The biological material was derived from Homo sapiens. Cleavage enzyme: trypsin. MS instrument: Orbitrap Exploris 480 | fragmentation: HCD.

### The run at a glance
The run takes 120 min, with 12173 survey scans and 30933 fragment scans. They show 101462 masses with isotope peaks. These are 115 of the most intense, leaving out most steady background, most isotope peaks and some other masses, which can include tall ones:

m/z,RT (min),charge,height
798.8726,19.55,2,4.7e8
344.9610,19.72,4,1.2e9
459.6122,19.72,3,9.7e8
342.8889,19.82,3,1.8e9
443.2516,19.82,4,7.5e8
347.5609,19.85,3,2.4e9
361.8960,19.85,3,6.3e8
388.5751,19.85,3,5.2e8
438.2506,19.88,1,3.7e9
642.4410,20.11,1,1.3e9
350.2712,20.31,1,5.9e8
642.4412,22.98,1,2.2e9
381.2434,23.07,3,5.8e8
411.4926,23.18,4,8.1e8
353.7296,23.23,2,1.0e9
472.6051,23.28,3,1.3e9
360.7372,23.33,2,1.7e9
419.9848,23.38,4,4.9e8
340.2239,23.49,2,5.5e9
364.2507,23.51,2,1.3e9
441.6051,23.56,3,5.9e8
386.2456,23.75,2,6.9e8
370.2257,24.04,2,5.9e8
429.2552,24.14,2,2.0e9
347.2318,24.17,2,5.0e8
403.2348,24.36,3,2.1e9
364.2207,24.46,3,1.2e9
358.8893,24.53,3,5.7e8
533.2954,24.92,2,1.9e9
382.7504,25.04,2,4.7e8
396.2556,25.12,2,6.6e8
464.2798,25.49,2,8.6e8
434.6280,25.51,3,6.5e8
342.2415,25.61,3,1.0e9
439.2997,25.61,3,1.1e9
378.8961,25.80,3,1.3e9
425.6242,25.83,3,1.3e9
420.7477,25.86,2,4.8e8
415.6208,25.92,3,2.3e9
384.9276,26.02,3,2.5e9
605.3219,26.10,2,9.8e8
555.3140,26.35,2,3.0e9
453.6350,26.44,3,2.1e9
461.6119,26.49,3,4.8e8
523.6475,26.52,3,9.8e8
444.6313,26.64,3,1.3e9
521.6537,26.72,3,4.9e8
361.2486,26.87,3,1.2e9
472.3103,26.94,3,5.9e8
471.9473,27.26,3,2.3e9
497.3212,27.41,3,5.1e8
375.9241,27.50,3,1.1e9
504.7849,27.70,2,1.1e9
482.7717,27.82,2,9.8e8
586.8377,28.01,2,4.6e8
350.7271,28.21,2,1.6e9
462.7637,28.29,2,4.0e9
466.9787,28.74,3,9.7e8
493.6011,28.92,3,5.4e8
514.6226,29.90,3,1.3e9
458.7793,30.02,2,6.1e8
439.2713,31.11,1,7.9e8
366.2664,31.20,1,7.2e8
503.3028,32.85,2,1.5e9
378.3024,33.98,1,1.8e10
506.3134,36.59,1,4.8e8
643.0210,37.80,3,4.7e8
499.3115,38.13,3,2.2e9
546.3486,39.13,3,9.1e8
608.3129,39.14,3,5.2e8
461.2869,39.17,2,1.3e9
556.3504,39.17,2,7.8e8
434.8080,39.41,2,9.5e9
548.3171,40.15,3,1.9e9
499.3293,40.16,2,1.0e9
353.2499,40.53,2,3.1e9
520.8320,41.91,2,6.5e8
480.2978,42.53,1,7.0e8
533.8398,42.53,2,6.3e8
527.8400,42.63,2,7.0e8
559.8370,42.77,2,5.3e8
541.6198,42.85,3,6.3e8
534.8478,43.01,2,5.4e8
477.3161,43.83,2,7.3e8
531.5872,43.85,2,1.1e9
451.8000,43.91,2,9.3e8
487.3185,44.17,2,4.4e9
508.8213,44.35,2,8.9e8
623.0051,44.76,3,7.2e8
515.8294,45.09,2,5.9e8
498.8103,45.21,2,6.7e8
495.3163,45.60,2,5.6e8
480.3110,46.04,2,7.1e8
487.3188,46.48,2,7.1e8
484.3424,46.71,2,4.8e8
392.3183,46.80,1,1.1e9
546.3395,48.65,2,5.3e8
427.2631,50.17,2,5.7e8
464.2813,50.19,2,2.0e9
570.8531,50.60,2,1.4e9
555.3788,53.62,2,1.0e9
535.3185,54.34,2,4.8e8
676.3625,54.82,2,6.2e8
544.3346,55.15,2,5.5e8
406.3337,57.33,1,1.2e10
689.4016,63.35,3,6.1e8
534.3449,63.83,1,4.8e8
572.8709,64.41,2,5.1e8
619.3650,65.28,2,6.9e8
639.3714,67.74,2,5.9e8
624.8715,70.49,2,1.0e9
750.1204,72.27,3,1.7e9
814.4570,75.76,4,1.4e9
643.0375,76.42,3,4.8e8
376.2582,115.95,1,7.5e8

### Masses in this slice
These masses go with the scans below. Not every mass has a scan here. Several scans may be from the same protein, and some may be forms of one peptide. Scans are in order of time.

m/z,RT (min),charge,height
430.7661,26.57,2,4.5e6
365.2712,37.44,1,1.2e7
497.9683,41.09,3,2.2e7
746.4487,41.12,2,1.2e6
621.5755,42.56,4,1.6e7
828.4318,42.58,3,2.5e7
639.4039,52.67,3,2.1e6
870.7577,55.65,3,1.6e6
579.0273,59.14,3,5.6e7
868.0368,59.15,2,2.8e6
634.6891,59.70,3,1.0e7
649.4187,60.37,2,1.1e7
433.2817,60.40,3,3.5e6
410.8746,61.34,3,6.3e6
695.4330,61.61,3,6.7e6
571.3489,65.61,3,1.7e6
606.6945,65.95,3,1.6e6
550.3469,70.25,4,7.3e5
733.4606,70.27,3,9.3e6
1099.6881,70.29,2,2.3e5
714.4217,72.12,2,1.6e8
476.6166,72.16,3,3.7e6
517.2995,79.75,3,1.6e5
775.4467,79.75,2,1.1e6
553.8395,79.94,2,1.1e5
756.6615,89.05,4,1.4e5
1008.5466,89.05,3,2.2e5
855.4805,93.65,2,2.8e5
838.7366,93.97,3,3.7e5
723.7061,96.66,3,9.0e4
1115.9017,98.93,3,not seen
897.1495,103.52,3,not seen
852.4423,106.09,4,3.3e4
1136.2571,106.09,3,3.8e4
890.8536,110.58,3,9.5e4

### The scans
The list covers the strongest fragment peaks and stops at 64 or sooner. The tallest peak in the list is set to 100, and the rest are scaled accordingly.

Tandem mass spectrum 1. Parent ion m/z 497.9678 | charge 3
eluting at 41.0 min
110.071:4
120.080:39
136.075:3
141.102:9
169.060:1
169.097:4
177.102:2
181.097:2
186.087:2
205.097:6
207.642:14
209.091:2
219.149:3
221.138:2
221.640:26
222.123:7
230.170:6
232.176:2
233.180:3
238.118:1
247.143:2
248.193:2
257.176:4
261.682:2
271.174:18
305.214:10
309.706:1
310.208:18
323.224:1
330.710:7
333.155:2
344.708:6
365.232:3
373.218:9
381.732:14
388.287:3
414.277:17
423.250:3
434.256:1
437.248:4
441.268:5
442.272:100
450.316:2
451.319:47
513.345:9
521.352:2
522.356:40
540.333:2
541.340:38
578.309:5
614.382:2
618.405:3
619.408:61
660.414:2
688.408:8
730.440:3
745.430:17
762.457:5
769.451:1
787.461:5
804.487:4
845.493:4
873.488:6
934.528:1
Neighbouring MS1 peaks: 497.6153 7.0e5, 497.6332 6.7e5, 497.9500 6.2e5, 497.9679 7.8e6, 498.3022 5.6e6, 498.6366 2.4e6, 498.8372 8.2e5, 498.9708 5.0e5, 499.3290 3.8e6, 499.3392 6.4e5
Likeliest peptide: (tmtpro)-HVFGQPAK(tmtpro)
Est. probability: 99%
Source protein: Coronin-1A (CORO1A, P31146)
Matched peaks:
451.32  y1
522.36  y2
261.68  y2²⁺
619.41  y3
310.21  y3²⁺
804.49  y5
442.27  b1
221.64  b1²⁺
541.34  b2
271.17  b2²⁺
688.41  b3
344.71  b3²⁺
745.43  b4
373.22  b4²⁺
873.49  b5
437.25  b5²⁺
730.44  y4-NH3
787.46  y5-NH3
934.53  y6-NH3
414.28  a1
513.35  a2
660.41  a3
845.49  a5
141.10  internal PA-CO
169.10  internal PA
177.10  internal FG-CO
186.09  internal GQ
205.10  internal FG
219.15  internal VF-CO
247.14  internal VF
333.16  internal FGQ
110.07  immonium H
120.08  immonium F
305.21  whole tag

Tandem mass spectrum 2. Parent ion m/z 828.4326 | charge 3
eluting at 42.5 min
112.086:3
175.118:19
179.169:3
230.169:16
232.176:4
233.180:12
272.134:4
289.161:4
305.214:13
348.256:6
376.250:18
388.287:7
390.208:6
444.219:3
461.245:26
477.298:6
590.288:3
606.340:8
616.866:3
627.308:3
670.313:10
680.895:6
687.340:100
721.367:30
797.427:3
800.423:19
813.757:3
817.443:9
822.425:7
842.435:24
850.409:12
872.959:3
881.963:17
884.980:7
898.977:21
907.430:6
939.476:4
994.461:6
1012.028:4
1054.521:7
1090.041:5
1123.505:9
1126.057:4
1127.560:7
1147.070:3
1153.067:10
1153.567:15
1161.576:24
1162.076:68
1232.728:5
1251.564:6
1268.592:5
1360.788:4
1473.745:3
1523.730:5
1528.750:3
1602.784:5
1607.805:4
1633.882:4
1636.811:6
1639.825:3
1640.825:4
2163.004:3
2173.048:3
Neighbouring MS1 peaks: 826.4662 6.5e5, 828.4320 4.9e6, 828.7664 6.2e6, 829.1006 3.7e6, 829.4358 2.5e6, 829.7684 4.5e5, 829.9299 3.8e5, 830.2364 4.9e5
Likeliest peptide: (tmtpro)-ATEDEGSEQK(tmtpro)IPEATNR
Est. probability: 99%
Source protein: Antithrombin-III (SERPINC1, P01008)
Matched peaks:
175.12  y1
289.16  y2
390.21  y3
461.25  y4
590.29  y5
687.34  y6
800.42  y7
1232.73  y8
616.87  y8²⁺
1360.79  y9
680.90  y9²⁺
1633.88  y12
817.44  y12²⁺
881.96  y13²⁺
939.48  y14²⁺
1054.52  y16²⁺
376.25  b1
477.30  b2
606.34  b3
721.37  b4
850.41  b5
907.43  b6
994.46  b7
1123.51  b8
1251.56  b9
842.44  b10²⁺
898.98  b11²⁺
1012.03  b13²⁺
272.13  y2-NH3
444.22  y4-NH3
670.31  y6-NH3
872.96  y13-H2O²⁺
348.26  a1
822.43  parent-H2O³⁺
112.09  immonium R-NH3
305.21  whole tag

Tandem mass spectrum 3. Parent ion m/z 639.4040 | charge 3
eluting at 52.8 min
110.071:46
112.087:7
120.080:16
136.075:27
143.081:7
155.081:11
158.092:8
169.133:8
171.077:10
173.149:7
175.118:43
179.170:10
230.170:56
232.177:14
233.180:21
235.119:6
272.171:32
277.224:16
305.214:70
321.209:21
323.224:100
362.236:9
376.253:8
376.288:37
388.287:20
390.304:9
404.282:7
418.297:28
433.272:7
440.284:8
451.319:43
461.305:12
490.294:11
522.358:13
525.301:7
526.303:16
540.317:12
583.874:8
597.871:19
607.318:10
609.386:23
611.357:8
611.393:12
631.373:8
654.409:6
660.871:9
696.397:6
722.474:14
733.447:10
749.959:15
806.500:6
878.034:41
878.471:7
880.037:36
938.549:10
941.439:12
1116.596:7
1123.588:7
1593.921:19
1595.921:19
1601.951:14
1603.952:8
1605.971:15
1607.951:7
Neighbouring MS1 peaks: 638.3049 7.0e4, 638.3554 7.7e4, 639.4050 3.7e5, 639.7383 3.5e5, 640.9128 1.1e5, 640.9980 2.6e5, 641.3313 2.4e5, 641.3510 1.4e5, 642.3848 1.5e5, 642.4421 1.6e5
Likeliest peptide: (tmtpro)-IK(tmtpro)QSELSAK(tmtpro)
Est. probability: 99%
Source protein: Apolipoprotein C-I (APOC1, P02654)
Matched peaks:
451.32  y1
522.36  y2
609.39  y3
722.47  y4
938.55  y6
749.96  y8²⁺
418.30  b1
597.87  b5²⁺
654.41  b6²⁺
733.45  b8²⁺
390.30  a1
305.21  whole tag

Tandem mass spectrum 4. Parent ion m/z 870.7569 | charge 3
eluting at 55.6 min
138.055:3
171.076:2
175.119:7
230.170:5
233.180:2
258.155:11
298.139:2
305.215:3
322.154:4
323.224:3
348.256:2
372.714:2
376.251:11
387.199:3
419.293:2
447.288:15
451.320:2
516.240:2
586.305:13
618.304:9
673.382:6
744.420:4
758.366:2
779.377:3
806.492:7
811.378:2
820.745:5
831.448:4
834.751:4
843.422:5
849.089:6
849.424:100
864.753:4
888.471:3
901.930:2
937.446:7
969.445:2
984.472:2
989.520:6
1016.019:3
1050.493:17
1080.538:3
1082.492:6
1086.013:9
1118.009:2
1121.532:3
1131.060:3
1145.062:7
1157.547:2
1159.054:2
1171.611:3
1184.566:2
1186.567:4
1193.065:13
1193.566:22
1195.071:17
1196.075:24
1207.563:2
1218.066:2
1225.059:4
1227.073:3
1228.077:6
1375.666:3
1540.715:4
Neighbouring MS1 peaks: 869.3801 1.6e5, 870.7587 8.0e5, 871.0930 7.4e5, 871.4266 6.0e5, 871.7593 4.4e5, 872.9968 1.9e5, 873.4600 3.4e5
Likeliest peptide: (tmtpro)-AAPEASGTPSSDAVSRLEEEM(ox)R
Est. probability: 99%
Source protein: Coronin-1A (CORO1A, P31146)
Matched peaks:
175.12  y1
322.15  y2
618.30  y10²⁺
811.38  y14²⁺
969.45  y18²⁺
1082.49  y20²⁺
1118.01  y21²⁺
376.25  b1
447.29  b2
673.38  b4
744.42  b5
831.45  b6
888.47  b7
989.52  b8
1375.67  b12
1016.02  b18²⁺
1080.54  b19²⁺
1145.06  b20²⁺
258.16  y2-CH4SO
387.20  y3-CH4SO
516.24  y4-CH4SO
758.37  y6-CH4SO
1171.61  y10-CH4SO
586.31  y10-CH4SO²⁺
779.38  y14-CH4SO²⁺
937.45  y18-CH4SO²⁺
1050.49  y20-CH4SO²⁺
1086.01  y21-CH4SO²⁺
348.26  a1
419.29  a2
849.42  parent-CH4SO³⁺
864.75  parent-H2O³⁺
298.14  internal APE
305.22  whole tag

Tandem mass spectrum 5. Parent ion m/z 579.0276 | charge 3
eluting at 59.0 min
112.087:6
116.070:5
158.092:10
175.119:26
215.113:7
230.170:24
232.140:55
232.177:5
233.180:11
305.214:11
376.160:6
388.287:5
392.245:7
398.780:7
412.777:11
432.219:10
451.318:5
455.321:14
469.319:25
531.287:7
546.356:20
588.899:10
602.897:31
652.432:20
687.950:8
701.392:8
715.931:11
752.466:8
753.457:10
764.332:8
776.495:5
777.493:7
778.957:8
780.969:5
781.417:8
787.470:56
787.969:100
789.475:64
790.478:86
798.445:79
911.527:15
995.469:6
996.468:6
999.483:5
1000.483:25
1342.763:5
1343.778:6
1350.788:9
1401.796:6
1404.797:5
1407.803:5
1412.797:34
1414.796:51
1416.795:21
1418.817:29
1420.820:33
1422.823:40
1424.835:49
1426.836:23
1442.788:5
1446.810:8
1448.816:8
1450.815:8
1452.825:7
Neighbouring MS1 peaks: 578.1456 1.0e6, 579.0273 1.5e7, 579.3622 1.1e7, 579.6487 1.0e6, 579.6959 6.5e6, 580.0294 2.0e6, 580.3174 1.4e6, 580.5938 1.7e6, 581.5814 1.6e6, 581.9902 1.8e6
Likeliest peptide: (tmtpro)-SK(tmtpro)LPGIVAEGR
Est. probability: 99%
Source protein: Antithrombin-III (SERPINC1, P01008)
Matched peaks:
175.12  y1
232.14  y2
432.22  y4
531.29  y5
701.39  y7
798.45  y8
911.53  y9
392.25  b1
412.78  b2²⁺
469.32  b3²⁺
546.36  b5²⁺
602.90  b6²⁺
652.43  b7²⁺
687.95  b8²⁺
752.47  b9²⁺
158.09  y1-NH3
215.11  y2-NH3
781.42  y8-NH3
112.09  immonium R-NH3
305.21  whole tag

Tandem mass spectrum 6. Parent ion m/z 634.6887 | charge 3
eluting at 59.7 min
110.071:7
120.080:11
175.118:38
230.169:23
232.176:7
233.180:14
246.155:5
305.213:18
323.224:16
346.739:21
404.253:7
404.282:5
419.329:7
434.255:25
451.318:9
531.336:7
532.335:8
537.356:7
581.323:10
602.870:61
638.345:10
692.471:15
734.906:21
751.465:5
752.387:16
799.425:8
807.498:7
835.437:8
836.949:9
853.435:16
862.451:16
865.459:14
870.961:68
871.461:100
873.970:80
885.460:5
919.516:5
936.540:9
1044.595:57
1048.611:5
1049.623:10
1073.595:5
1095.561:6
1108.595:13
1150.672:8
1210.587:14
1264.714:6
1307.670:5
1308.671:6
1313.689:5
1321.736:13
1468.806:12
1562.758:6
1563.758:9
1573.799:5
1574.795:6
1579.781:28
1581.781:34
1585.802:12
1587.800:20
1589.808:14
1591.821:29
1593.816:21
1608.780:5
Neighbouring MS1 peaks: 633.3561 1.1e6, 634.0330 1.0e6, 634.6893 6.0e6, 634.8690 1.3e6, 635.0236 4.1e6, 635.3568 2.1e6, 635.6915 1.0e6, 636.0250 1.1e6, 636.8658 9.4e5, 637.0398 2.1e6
Likeliest peptide: (tmtpro)-EFGNTLEDK(tmtpro)AR(me)
Est. probability: 30%
Alternatives: (tmtpro)-EFGNTLED(me)K(tmtpro)AR 25%
Source protein: Apolipoprotein C-I (APOC1, P02654), if the peptide is right
Matched peaks under the best match:
692.47  y3
346.74  y3²⁺
807.50  y4
404.25  y4²⁺
936.54  y5
1049.62  y6
1150.67  y7
1264.71  y8
1321.74  y9
1468.81  y10
734.91  y10²⁺
434.26  b1
581.32  b2
638.35  b3
752.39  b4
853.44  b5
1095.56  b7
1210.59  b8
919.52  y5-NH3
120.08  immonium F
305.21  whole tag

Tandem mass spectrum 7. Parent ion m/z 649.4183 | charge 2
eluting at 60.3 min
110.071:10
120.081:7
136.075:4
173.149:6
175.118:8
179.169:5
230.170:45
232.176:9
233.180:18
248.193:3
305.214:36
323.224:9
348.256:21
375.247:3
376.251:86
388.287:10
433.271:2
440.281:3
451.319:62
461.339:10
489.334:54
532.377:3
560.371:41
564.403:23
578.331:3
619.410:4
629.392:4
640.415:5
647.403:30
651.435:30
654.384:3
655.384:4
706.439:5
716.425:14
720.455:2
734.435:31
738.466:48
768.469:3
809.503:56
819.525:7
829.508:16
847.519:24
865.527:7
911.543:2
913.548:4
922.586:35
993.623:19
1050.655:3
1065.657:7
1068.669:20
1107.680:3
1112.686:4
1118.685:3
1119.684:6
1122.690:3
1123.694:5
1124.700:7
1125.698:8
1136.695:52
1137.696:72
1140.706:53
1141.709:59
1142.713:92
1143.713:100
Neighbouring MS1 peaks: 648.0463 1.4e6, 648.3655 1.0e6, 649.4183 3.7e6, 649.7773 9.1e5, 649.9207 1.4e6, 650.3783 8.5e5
Likeliest peptide: (tmtpro)-AIASSLK(tmtpro)
Est. probability: 99%
Source protein: ATP synthase peripheral stalk subunit d, mitochondrial (ATP5PD, O75947)
Matched peaks:
451.32  y1
564.40  y2
651.44  y3
738.47  y4
809.50  y5
922.59  y6
376.25  b1
489.33  b2
560.37  b3
647.40  b4
734.44  b5
847.52  b6
720.46  y4-H2O
629.39  b4-H2O
716.43  b5-H2O
829.51  b6-H2O
348.26  a1
461.34  a2
532.38  a3
619.41  a4
706.44  a5
819.53  a6
640.42  parent-H2O²⁺
305.21  whole tag

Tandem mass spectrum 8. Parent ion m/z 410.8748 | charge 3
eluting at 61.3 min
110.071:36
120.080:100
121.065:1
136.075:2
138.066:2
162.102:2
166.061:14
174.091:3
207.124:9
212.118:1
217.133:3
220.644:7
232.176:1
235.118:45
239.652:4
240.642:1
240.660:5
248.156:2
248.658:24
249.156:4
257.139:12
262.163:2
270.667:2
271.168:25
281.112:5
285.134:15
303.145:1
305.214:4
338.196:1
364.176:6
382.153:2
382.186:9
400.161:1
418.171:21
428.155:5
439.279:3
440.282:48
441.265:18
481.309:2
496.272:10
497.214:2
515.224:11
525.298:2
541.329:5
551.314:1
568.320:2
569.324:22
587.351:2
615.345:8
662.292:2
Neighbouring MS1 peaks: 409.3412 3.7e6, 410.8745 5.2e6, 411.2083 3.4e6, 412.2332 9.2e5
Likeliest peptide: (tmtpro)-TYFPHFD
Est. probability: 95%
Source protein: Hemoglobin subunit alpha (HBA1, P69905) (or a close relative)
Matched peaks:
281.11  y2
418.17  y3
515.22  y4
662.29  y5
569.32  b2
400.16  y3-H2O
497.21  y4-H2O
551.31  b2-H2O
541.33  a2
207.12  internal PH-CO
235.12  internal PH
257.14  internal HF-CO
285.13  internal HF
382.19  internal FPH
110.07  immonium H
120.08  immonium F
136.08  immonium Y
305.21  whole tag

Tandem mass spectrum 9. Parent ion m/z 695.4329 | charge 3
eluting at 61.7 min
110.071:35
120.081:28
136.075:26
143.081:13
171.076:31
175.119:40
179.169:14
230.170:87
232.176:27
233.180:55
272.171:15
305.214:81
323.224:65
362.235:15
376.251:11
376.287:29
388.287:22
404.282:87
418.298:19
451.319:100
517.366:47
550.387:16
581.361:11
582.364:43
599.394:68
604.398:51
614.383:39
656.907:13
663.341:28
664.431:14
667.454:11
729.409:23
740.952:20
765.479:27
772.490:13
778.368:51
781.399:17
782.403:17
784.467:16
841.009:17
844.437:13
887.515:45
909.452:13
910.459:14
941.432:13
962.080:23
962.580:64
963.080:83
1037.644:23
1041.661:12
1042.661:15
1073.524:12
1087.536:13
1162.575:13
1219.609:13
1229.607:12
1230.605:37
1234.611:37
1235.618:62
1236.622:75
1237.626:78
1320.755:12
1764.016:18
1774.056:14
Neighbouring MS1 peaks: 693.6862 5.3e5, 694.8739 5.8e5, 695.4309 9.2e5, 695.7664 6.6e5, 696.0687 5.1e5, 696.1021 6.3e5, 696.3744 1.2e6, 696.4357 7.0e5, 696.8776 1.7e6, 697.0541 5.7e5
Likeliest peptide: (tmtpro)-VLSPADK(tmtpro)TNVK(tmtpro)
Est. probability: 99%
Source protein: Hemoglobin subunit alpha (HBA1, P69905) (or a close relative)
Matched peaks:
451.32  y1
550.39  y2
664.43  y3
765.48  y4
599.39  y5²⁺
656.91  y6²⁺
740.95  y8²⁺
784.47  y9²⁺
841.01  y10²⁺
404.28  b1
517.37  b2
604.40  b3
772.49  b5
887.52  b6
376.29  a1
305.21  whole tag

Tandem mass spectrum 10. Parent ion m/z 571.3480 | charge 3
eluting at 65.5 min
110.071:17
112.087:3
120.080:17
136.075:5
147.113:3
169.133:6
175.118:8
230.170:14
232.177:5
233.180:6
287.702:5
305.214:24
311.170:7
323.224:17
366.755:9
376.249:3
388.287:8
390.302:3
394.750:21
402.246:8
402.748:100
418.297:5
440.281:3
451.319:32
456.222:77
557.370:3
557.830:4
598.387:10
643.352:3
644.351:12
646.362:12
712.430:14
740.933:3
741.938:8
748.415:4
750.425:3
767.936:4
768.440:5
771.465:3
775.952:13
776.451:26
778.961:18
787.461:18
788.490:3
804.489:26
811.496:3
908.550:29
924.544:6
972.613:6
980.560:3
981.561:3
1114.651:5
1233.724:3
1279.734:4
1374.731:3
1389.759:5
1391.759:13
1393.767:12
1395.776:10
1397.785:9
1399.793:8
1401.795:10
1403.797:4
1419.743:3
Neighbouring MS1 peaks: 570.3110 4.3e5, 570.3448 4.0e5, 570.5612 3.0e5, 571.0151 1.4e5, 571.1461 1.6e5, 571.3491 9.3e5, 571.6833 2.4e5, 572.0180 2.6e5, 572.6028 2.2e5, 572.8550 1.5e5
Likeliest peptide: (tmtpro)-LRVDP(ox)VNFK(tmtpro)
Est. probability: 40%
Source protein: Hemoglobin subunit alpha (HBA1, P69905) (or a close relative), if the peptide is right
Matched peaks:
451.32  y1
598.39  y2
712.43  y3
811.50  y4
924.54  y5
418.30  b1
287.70  b2²⁺
788.49  b4
394.75  b4²⁺
1114.65  b7
557.83  b7²⁺
557.37  b2-NH3
771.47  b4-NH3
390.30  a1
112.09  immonium R-NH3
120.08  immonium F
305.21  whole tag

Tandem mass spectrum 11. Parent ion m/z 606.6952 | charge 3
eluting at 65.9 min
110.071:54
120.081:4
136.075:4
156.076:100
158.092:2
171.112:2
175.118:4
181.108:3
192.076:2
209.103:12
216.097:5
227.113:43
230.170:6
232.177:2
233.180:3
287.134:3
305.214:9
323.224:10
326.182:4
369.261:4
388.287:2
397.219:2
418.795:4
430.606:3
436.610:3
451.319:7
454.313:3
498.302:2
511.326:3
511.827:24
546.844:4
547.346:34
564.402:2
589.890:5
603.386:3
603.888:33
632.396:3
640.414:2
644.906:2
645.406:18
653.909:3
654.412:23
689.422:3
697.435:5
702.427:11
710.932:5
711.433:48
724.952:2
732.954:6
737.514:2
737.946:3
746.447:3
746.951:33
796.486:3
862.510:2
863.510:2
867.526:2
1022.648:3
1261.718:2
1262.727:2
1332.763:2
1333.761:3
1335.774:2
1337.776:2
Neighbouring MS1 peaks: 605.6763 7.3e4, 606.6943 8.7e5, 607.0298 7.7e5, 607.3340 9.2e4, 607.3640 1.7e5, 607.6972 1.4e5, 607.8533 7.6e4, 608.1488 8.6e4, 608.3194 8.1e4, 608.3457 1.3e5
Likeliest peptide: (tmtpro)-K(tmtpro)VADALTNAVAH
Est. probability: 99%
Source protein: Hemoglobin subunit alpha (HBA1, P69905) (or a close relative)
Matched peaks:
156.08  y1
227.11  y2
326.18  y3
397.22  y4
737.51  b1
369.26  b1²⁺
418.80  b2²⁺
454.31  b3²⁺
1022.65  b4
511.83  b4²⁺
547.35  b5²⁺
603.89  b6²⁺
654.41  b7²⁺
711.43  b8²⁺
746.95  b9²⁺
796.49  b10²⁺
209.10  y2-H2O
645.41  b7-H2O²⁺
702.43  b8-H2O²⁺
737.95  b9-H2O²⁺
171.11  internal VA
216.10  internal TN
287.13  internal TNA
110.07  immonium H
305.21  whole tag

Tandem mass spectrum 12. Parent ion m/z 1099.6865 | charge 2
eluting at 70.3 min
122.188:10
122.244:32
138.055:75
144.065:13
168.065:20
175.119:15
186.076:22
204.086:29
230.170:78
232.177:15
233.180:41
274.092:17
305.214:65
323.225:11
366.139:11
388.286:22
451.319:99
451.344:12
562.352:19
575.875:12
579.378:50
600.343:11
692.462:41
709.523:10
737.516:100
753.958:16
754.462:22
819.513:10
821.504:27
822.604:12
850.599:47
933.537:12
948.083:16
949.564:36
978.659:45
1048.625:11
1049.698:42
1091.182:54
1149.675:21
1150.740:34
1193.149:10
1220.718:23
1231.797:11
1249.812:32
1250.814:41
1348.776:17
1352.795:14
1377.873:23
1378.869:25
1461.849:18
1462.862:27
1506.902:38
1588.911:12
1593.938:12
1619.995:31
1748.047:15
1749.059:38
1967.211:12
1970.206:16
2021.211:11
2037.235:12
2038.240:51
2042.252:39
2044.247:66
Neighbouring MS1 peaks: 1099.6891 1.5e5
Likeliest peptide: (tmtpro)-K(tmtpro)LQATVQELQK(tmtpro)
Est. probability: 99%
Source protein: Coronin-1A (CORO1A, P31146)
Matched peaks:
451.32  y1
579.38  y2
692.46  y3
821.50  y4
949.56  y5
1048.63  y6
1149.68  y7
1220.72  y8
1348.78  y9
1461.85  y10
737.52  b1
850.60  b2
978.66  b3
1049.70  b4
1150.74  b5
575.88  b5²⁺
1249.81  b6
1377.87  b7
1506.90  b8
753.96  b8²⁺
1620.00  b9
1748.05  b10
562.35  y2-NH3
1231.80  b6-H2O
709.52  a1
822.60  a2
1091.18  parent-NH3²⁺
305.21  whole tag
754.46  b8²⁺ 13C
1250.81  b6 13C
1378.87  b7 13C
1462.86  y10 13C

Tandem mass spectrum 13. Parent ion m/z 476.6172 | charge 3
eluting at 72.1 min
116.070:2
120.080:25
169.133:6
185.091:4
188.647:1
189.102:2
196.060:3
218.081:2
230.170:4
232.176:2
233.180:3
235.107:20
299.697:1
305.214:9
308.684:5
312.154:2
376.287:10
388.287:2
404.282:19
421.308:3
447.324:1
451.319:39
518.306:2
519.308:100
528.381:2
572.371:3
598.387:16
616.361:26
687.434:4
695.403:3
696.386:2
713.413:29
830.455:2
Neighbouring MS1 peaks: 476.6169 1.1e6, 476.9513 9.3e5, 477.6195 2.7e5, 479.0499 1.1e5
Likeliest peptide: (tmtpro)-VDPVN(deam)FK(tmtpro)
Est. probability: 99%
Source protein: Hemoglobin subunit alpha (HBA1, P69905) (or a close relative)
Matched peaks:
451.32  y1
598.39  y2
299.70  y2²⁺
713.41  y3
404.28  b1
519.31  b2
616.36  b3
830.46  b5
695.40  y3-H2O
696.39  y3-NH3
376.29  a1
312.15  internal DPV
120.08  immonium F
305.21  whole tag

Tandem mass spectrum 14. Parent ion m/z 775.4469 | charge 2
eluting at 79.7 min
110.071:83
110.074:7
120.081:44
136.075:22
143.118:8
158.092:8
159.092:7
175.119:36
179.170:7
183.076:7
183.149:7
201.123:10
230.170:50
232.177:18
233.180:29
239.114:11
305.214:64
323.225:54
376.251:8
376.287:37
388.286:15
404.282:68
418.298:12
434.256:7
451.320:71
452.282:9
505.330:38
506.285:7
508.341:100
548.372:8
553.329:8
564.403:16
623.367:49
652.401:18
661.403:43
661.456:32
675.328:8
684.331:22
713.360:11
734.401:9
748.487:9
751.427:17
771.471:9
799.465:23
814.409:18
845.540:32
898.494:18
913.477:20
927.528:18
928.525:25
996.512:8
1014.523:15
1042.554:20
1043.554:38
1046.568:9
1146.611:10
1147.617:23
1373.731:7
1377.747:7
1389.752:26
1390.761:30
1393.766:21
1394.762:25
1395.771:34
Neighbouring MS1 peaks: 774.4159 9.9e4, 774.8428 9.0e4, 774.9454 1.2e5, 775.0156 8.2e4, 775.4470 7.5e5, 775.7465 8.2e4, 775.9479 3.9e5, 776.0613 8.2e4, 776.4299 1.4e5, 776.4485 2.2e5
Likeliest peptide: (tmtpro)-VTFFQN(deam)GK(tmtpro)
Est. probability: 99%
Source protein: Low affinity immunoglobulin gamma Fc region receptor II-a (FCGR2A, P12318) (or a close relative)
Matched peaks:
451.32  y1
508.34  y2
623.37  y3
751.43  y4
898.49  y5
1146.61  y7
404.28  b1
505.33  b2
652.40  b3
799.47  b4
927.53  b5
1042.55  b6
734.40  y4-NH3
376.29  a1
771.47  a4
120.08  immonium F
305.21  whole tag

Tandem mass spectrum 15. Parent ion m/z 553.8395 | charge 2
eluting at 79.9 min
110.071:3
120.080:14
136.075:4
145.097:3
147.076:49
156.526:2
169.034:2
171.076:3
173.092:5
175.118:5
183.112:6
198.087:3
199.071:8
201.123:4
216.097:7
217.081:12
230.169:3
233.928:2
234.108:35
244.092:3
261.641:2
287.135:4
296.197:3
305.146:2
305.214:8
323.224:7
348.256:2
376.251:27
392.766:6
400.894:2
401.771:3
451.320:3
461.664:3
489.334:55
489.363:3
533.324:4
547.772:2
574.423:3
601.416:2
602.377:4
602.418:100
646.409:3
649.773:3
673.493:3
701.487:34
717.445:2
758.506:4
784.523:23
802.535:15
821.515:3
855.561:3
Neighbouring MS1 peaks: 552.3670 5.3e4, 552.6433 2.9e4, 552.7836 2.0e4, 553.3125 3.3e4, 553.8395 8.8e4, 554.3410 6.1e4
Likeliest peptide: (tmtpro)-ALLVTASQ
Est. probability: 99%
Source protein: Adenylyl cyclase-associated protein 1 (CAP1, Q01518)
Matched peaks:
147.08  y1
234.11  y2
305.15  y3
376.25  b1
489.33  b2
602.42  b3
701.49  b4
802.54  b5
216.10  y2-H2O
217.08  y2-NH3
287.14  y3-H2O
784.52  b5-H2O
855.56  b6-H2O
348.26  a1
574.42  a3
673.49  a4
145.10  internal TA-CO
173.09  internal TA
183.11  internal VT-H2O
201.12  internal VT
305.21  whole tag

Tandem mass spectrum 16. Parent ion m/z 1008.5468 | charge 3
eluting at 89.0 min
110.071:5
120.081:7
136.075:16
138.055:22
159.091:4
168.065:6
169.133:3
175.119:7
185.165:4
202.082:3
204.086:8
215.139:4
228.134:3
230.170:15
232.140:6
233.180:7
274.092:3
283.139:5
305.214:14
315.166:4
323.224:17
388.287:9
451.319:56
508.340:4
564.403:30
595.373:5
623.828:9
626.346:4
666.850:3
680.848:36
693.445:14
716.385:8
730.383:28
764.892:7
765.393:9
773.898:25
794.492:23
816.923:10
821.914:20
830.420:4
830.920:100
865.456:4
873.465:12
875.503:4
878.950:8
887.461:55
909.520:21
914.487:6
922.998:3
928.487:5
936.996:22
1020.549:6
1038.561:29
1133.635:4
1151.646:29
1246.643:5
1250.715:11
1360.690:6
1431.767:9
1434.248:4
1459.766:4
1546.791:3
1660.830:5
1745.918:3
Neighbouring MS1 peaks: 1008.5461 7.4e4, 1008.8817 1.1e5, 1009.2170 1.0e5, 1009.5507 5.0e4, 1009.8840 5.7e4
Likeliest peptide: (tmtpro)-WRVENQENVSNLVIEDTELK(tmtpro)
Est. probability: 99%
Source protein: Adenylyl cyclase-associated protein 1 (CAP1, Q01518)
Matched peaks:
451.32  y1
564.40  y2
693.45  y3
794.49  y4
909.52  y5
1038.56  y6
1151.65  y7
1250.72  y8
875.50  b4
1246.64  b7
623.83  b7²⁺
1360.69  b8
680.85  b8²⁺
1459.77  b9
730.38  b9²⁺
1546.79  b10
773.90  b10²⁺
1660.83  b11
830.92  b11²⁺
887.46  b12²⁺
937.00  b13²⁺
1020.55  y6-H2O
1133.64  y7-H2O
764.89  b10-H2O²⁺
821.91  b11-H2O²⁺
878.95  b12-NH3²⁺
928.49  b13-NH3²⁺
1431.77  a9
202.08  internal SN
228.13  internal NL
315.17  internal SNL
159.09  immonium W
305.21  whole tag
765.39  b10-H2O²⁺ 13C

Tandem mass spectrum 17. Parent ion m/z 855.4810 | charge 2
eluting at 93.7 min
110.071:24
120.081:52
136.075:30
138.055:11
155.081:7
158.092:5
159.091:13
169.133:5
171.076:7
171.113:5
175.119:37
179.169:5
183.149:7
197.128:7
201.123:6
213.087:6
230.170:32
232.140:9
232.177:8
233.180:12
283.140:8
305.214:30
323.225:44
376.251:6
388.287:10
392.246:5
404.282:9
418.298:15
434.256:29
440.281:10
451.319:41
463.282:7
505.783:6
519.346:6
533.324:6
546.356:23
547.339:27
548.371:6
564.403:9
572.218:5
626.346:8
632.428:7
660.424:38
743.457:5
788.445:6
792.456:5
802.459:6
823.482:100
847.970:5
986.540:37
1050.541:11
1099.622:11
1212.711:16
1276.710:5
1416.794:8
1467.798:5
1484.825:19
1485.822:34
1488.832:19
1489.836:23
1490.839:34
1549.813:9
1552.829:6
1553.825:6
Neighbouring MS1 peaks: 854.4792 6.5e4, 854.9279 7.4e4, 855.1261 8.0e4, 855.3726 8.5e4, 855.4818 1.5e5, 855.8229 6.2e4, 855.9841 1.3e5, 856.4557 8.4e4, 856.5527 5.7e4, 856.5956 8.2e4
Likeliest peptide: (tmtpro)-ELLPGSVM(ox)LGFAR
Est. probability: 90%
Source protein: Interferon-induced 35 kDa protein (IFI35, P80217)
Matched peaks:
175.12  y1
1050.54  y10
1276.71  y12
434.26  b1
547.34  b2
660.42  b3
158.09  y1-NH3
986.54  y10-CH4SO
1099.62  y11-CH4SO
1212.71  y12-CH4SO
519.35  a2
632.43  a3
823.48  parent-CH4SO²⁺
120.08  immonium F
305.21  whole tag

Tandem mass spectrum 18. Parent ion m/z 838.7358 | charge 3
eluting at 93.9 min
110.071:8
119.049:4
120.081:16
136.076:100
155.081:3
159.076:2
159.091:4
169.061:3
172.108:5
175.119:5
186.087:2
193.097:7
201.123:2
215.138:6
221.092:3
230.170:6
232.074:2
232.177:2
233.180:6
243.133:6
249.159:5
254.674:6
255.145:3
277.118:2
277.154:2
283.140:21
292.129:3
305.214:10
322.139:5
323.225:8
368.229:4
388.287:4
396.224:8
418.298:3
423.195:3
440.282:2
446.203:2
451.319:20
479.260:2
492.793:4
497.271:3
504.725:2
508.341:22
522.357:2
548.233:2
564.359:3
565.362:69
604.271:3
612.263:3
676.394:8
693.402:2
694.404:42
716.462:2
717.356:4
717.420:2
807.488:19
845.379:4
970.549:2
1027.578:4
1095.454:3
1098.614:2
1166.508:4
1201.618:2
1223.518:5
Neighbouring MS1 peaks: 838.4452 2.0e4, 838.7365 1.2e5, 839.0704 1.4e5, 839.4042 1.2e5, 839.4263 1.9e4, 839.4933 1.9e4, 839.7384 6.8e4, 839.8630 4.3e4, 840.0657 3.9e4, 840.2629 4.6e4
Likeliest peptide: none found

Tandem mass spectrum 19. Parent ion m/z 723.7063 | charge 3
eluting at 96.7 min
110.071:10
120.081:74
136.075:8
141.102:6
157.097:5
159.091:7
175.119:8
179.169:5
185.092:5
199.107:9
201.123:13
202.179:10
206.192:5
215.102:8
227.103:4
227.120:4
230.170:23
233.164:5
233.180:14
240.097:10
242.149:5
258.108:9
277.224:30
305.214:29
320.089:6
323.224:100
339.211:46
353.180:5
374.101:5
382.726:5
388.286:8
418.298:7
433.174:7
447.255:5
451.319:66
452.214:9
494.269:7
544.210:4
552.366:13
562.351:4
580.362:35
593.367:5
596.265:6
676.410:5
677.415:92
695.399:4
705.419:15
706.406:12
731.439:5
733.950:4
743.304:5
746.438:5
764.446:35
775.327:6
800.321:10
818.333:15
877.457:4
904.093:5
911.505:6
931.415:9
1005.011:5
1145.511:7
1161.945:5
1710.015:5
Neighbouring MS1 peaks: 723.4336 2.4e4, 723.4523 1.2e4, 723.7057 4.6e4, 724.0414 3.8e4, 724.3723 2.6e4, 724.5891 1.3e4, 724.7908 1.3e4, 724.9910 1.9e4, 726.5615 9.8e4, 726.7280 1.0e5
Likeliest peptide: EQLQDM(ox)GLVDLFSPEK(tmtpro)
Est. probability: 99%
Source protein: Antithrombin-III (SERPINC1, P01008)
Matched peaks:
451.32  y1
580.36  y2
677.42  y3
339.21  y3²⁺
764.45  y4
382.73  y4²⁺
911.51  y5
258.11  b2
818.33  b7
931.42  b8
1145.51  b10
562.35  y2-H2O
746.44  y4-H2O
447.26  y5-H2O²⁺
240.10  b2-H2O
353.18  b3-H2O
596.27  b5-H2O
743.30  b6-H2O
800.32  b7-H2O
157.10  internal SP-CO
185.09  internal SP
199.11  internal PE-CO
215.10  internal VD
227.10  internal PE
242.15  internal QL
320.09  internal DM(ox)G
433.17  internal DM(ox)GL
120.08  immonium F
305.21  whole tag

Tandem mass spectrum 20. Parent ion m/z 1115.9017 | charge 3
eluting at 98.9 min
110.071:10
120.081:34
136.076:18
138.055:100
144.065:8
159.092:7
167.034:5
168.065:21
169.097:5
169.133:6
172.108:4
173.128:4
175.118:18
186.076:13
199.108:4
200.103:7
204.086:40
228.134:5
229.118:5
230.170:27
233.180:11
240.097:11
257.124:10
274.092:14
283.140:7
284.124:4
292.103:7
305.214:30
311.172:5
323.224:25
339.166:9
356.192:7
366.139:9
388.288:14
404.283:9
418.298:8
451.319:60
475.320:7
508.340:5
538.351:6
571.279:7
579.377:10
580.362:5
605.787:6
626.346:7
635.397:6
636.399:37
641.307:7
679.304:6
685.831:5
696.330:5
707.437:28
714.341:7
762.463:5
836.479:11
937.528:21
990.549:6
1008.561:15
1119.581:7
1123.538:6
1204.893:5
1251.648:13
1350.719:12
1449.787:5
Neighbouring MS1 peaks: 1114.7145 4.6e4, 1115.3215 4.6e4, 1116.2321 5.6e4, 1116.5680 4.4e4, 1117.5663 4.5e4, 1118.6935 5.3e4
Likeliest peptide: QQVEGTAQEAVSAAGAAAQQVVDQATEAGQK(tmtpro)
Est. probability: 90%
Source protein: Adipogenesis regulatory factor (ADIRF, Q15847)
Matched peaks:
451.32  y1
579.38  y2
636.40  y3
707.44  y4
836.48  y5
937.53  y6
1008.56  y7
1251.65  y9
1350.72  y10
1449.79  y11
257.12  b2
356.19  b3
714.34  b7
990.55  y7-H2O
240.10  b2-NH3
339.17  b3-NH3
696.33  b7-H2O
1123.54  b11-H2O
200.10  internal AAG
305.21  whole tag

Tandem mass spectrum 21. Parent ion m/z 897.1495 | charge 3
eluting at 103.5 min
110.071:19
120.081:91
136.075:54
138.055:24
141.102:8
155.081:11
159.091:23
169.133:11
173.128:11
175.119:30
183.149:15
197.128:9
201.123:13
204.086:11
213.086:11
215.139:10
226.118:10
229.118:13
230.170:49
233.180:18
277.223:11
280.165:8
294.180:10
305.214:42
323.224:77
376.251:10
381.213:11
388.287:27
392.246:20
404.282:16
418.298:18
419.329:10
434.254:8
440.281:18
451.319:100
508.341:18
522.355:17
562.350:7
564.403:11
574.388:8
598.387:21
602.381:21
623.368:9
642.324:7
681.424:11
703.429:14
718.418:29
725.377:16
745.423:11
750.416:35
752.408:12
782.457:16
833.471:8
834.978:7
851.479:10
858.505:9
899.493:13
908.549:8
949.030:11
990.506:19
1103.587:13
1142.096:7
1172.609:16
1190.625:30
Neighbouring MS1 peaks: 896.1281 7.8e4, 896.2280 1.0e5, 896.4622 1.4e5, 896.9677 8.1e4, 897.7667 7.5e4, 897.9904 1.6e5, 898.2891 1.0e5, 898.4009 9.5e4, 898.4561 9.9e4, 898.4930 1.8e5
Likeliest peptide: (tmtpro)-SPITGN(deam)DLSPPVSFNLM(ox)FK(tmtpro)
Est. probability: 95%
Source protein: Glycine--tRNA ligase (GARS1, P41250)
Matched peaks:
451.32  y1
598.39  y2
745.42  y3
858.51  y4
750.42  y10²⁺
392.25  b1
602.38  b3
703.43  b4
990.51  b7
1103.59  b8
1190.63  b9
681.42  y3-CH4SO
908.55  y5-CH4SO
718.42  y10-CH4SO²⁺
1172.61  b9-H2O
574.39  a3
294.18  internal PPV
381.21  internal SPPV
642.32  internal PPVSFN
120.08  immonium F
305.21  whole tag

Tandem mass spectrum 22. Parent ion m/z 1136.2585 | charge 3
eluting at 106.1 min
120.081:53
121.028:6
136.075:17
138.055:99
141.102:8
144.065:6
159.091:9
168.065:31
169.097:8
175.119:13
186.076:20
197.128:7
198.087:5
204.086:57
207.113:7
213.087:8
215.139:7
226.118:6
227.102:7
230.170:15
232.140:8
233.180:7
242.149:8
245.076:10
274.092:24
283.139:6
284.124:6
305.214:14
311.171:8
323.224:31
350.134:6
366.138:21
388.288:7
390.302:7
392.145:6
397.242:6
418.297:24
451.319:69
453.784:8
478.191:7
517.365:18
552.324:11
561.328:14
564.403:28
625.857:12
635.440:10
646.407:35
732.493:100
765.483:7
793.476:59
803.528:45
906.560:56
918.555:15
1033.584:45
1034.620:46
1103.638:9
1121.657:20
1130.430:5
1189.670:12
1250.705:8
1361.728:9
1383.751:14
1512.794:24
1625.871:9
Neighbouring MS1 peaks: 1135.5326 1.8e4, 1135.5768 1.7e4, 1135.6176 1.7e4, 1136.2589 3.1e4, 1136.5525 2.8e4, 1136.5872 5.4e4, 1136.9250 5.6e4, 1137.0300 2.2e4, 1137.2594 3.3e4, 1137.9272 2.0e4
Likeliest peptide: (tmtpro)-IVEFLQSFDEITAM(ox)TGDGVN(deam)DAPALK(tmtpro)
Est. probability: 99%
Source protein: Sarcoplasmic/endoplasmic reticulum calcium ATPase 2 (ATP2A2, P16615)
Matched peaks:
451.32  y1
564.40  y2
635.44  y3
732.49  y4
803.53  y5
918.56  y6
1033.58  y7
1189.67  y9
1361.73  y11
418.30  b1
517.37  b2
646.41  b3
793.48  b4
906.56  b5
1034.62  b6
1121.66  b7
1383.75  b9
1512.79  b10
1625.87  b11
1103.64  b7-H2O
1250.71  b8-H2O
390.30  a1
765.48  a4
141.10  internal AP-CO
169.10  internal AP
197.13  internal IT-H2O
215.14  internal IT
242.15  internal LQ
245.08  internal DE
284.12  internal DAP
350.13  internal SFD
392.15  internal FDE
478.19  internal QSFD
120.08  immonium F
305.21  whole tag

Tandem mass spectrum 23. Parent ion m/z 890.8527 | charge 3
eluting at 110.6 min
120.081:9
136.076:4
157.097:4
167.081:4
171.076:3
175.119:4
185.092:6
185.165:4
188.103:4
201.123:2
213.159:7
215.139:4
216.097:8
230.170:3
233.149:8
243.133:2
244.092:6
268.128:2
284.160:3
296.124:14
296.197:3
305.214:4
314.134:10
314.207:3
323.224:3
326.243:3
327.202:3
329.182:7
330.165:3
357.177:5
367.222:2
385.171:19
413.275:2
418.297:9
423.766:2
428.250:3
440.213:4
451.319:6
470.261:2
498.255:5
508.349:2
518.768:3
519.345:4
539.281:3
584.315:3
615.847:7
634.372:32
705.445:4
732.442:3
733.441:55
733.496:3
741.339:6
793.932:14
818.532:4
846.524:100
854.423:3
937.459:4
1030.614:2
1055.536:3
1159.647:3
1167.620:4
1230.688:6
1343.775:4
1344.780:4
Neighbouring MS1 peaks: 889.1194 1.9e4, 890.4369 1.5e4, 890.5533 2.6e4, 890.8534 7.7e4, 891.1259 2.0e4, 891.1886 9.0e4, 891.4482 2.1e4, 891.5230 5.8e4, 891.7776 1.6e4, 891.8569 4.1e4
Likeliest peptide: (tmtpro)-ITDVIPSEAINELTVLVLVNTI
Est. probability: 90%
Source protein: Antithrombin-III (SERPINC1, P01008)
Matched peaks:
233.15  y2
418.30  b1
519.35  b2
634.37  b3
733.44  b4
846.52  b5
1030.61  b7
1159.65  b8
1230.69  b9
1343.78  b10
215.14  y2-H2O
329.18  y3-H2O
330.17  y3-NH3
428.25  y4-H2O
705.45  a4
818.53  a5
157.10  internal PS-CO
167.08  internal PS-H2O
185.09  internal PS
185.17  internal VI-CO
188.10  internal NT-CO
201.12  internal TV
213.16  internal VI
216.10  internal NT
243.13  internal EL
244.09  internal NE
296.12  internal PSE-H2O
296.20  internal LTV-H2O
314.13  internal PSE
314.21  internal LTV
326.24  internal LVL
327.20  internal LVN
357.18  internal INE
385.17  internal PSEA
413.28  internal TVLV
470.26  internal INEL
498.26  internal PSEAI
305.21  whole tag
1344.78  b10 13C

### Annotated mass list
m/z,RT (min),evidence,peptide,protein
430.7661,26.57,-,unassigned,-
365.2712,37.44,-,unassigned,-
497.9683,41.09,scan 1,(tmtpro)-HVFGQPAK(tmtpro),CORO1A
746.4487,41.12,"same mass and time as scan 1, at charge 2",(tmtpro)-HVFGQPAK(tmtpro),CORO1A
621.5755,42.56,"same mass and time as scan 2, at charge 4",(tmtpro)-ATEDEGSEQK(tmtpro)IPEATNR,SERPINC1
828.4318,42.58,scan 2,(tmtpro)-ATEDEGSEQK(tmtpro)IPEATNR,SERPINC1
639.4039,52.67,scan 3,(tmtpro)-IK(tmtpro)QSELSAK(tmtpro),APOC1
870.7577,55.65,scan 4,(tmtpro)-AAPEASGTPSSDAVSRLEEEM(ox)R,CORO1A
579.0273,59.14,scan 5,(tmtpro)-SK(tmtpro)LPGIVAEGR,SERPINC1
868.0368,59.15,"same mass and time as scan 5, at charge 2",(tmtpro)-SK(tmtpro)LPGIVAEGR,SERPINC1
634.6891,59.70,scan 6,(tmtpro)-EFGNTLEDK(tmtpro)AR(me) (only a guess),"APOC1, if the peptide is right"
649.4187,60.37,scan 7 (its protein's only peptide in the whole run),(tmtpro)-AIASSLK(tmtpro),ATP5PD (rests on one peptide)
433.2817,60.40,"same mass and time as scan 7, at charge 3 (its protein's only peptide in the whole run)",(tmtpro)-AIASSLK(tmtpro),ATP5PD (rests on one peptide)
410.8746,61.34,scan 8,(tmtpro)-TYFPHFD,HBA1 (or a close relative)
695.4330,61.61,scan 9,(tmtpro)-VLSPADK(tmtpro)TNVK(tmtpro),HBA1 (or a close relative)
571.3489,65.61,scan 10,(tmtpro)-LRVDP(ox)VNFK(tmtpro) (only a guess),"HBA1 (or a close relative), if the peptide is right"
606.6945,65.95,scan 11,(tmtpro)-K(tmtpro)VADALTNAVAH,HBA1 (or a close relative)
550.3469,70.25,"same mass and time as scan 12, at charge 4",(tmtpro)-K(tmtpro)LQATVQELQK(tmtpro),CORO1A
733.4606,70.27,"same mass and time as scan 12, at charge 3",(tmtpro)-K(tmtpro)LQATVQELQK(tmtpro),CORO1A
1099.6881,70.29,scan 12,(tmtpro)-K(tmtpro)LQATVQELQK(tmtpro),CORO1A
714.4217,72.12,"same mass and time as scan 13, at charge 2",(tmtpro)-VDPVN(deam)FK(tmtpro),HBA1 (or a close relative)
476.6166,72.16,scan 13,(tmtpro)-VDPVN(deam)FK(tmtpro),HBA1 (or a close relative)
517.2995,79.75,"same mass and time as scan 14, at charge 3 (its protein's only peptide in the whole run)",(tmtpro)-VTFFQN(deam)GK(tmtpro),FCGR2A (or a close relative) (rests on one peptide)
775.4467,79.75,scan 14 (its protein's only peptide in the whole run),(tmtpro)-VTFFQN(deam)GK(tmtpro),FCGR2A (or a close relative) (rests on one peptide)
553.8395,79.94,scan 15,(tmtpro)-ALLVTASQ,CAP1
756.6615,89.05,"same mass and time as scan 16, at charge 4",(tmtpro)-WRVENQENVSNLVIEDTELK(tmtpro),CAP1
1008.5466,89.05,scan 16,(tmtpro)-WRVENQENVSNLVIEDTELK(tmtpro),CAP1
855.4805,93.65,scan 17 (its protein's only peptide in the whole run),(tmtpro)-ELLPGSVM(ox)LGFAR,IFI35 (rests on one peptide)
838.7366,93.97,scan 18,unassigned,-
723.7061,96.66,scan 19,EQLQDM(ox)GLVDLFSPEK(tmtpro),SERPINC1
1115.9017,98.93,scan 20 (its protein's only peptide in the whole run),QQVEGTAQEAVSAAGAAAQQVVDQATEAGQK(tmtpro),ADIRF (rests on one peptide)
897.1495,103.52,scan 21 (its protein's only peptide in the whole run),(tmtpro)-SPITGN(deam)DLSPPVSFNLM(ox)FK(tmtpro),GARS1 (rests on one peptide)
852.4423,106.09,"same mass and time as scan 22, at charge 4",(tmtpro)-IVEFLQSFDEITAM(ox)TGDGVN(deam)DAPALK(tmtpro),ATP2A2
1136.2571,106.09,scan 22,(tmtpro)-IVEFLQSFDEITAM(ox)TGDGVN(deam)DAPALK(tmtpro),ATP2A2
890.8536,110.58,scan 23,(tmtpro)-ITDVIPSEAINELTVLVLVNTI,SERPINC1

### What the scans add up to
- Scans 1, 4 and 12: 3 peptides of Coronin-1A (CORO1A, P31146). These scans cover residues 13-20 and 417-449 of its 461 residues.
- Scans 2, 5, 19 and 23: 4 peptides of Antithrombin-III (SERPINC1, P01008). These scans cover residues 62-78, 230-251 and 365-391 of its 464 residues.
- Scans 8, 9, 11 and 13: 4 peptides of Hemoglobin subunit alpha (HBA1, P69905). These scans cover residues 2-12, 42-48, 62-73 and 94-100 of its 142 residues. 2 of the peptides could also come from a close relative. Scan 10 may belong here too.
- Scans 15 and 16: 2 peptides of Adenylyl cyclase-associated protein 1 (CAP1, Q01518). These scans cover residues 85-92 and 329-348 of its 475 residues.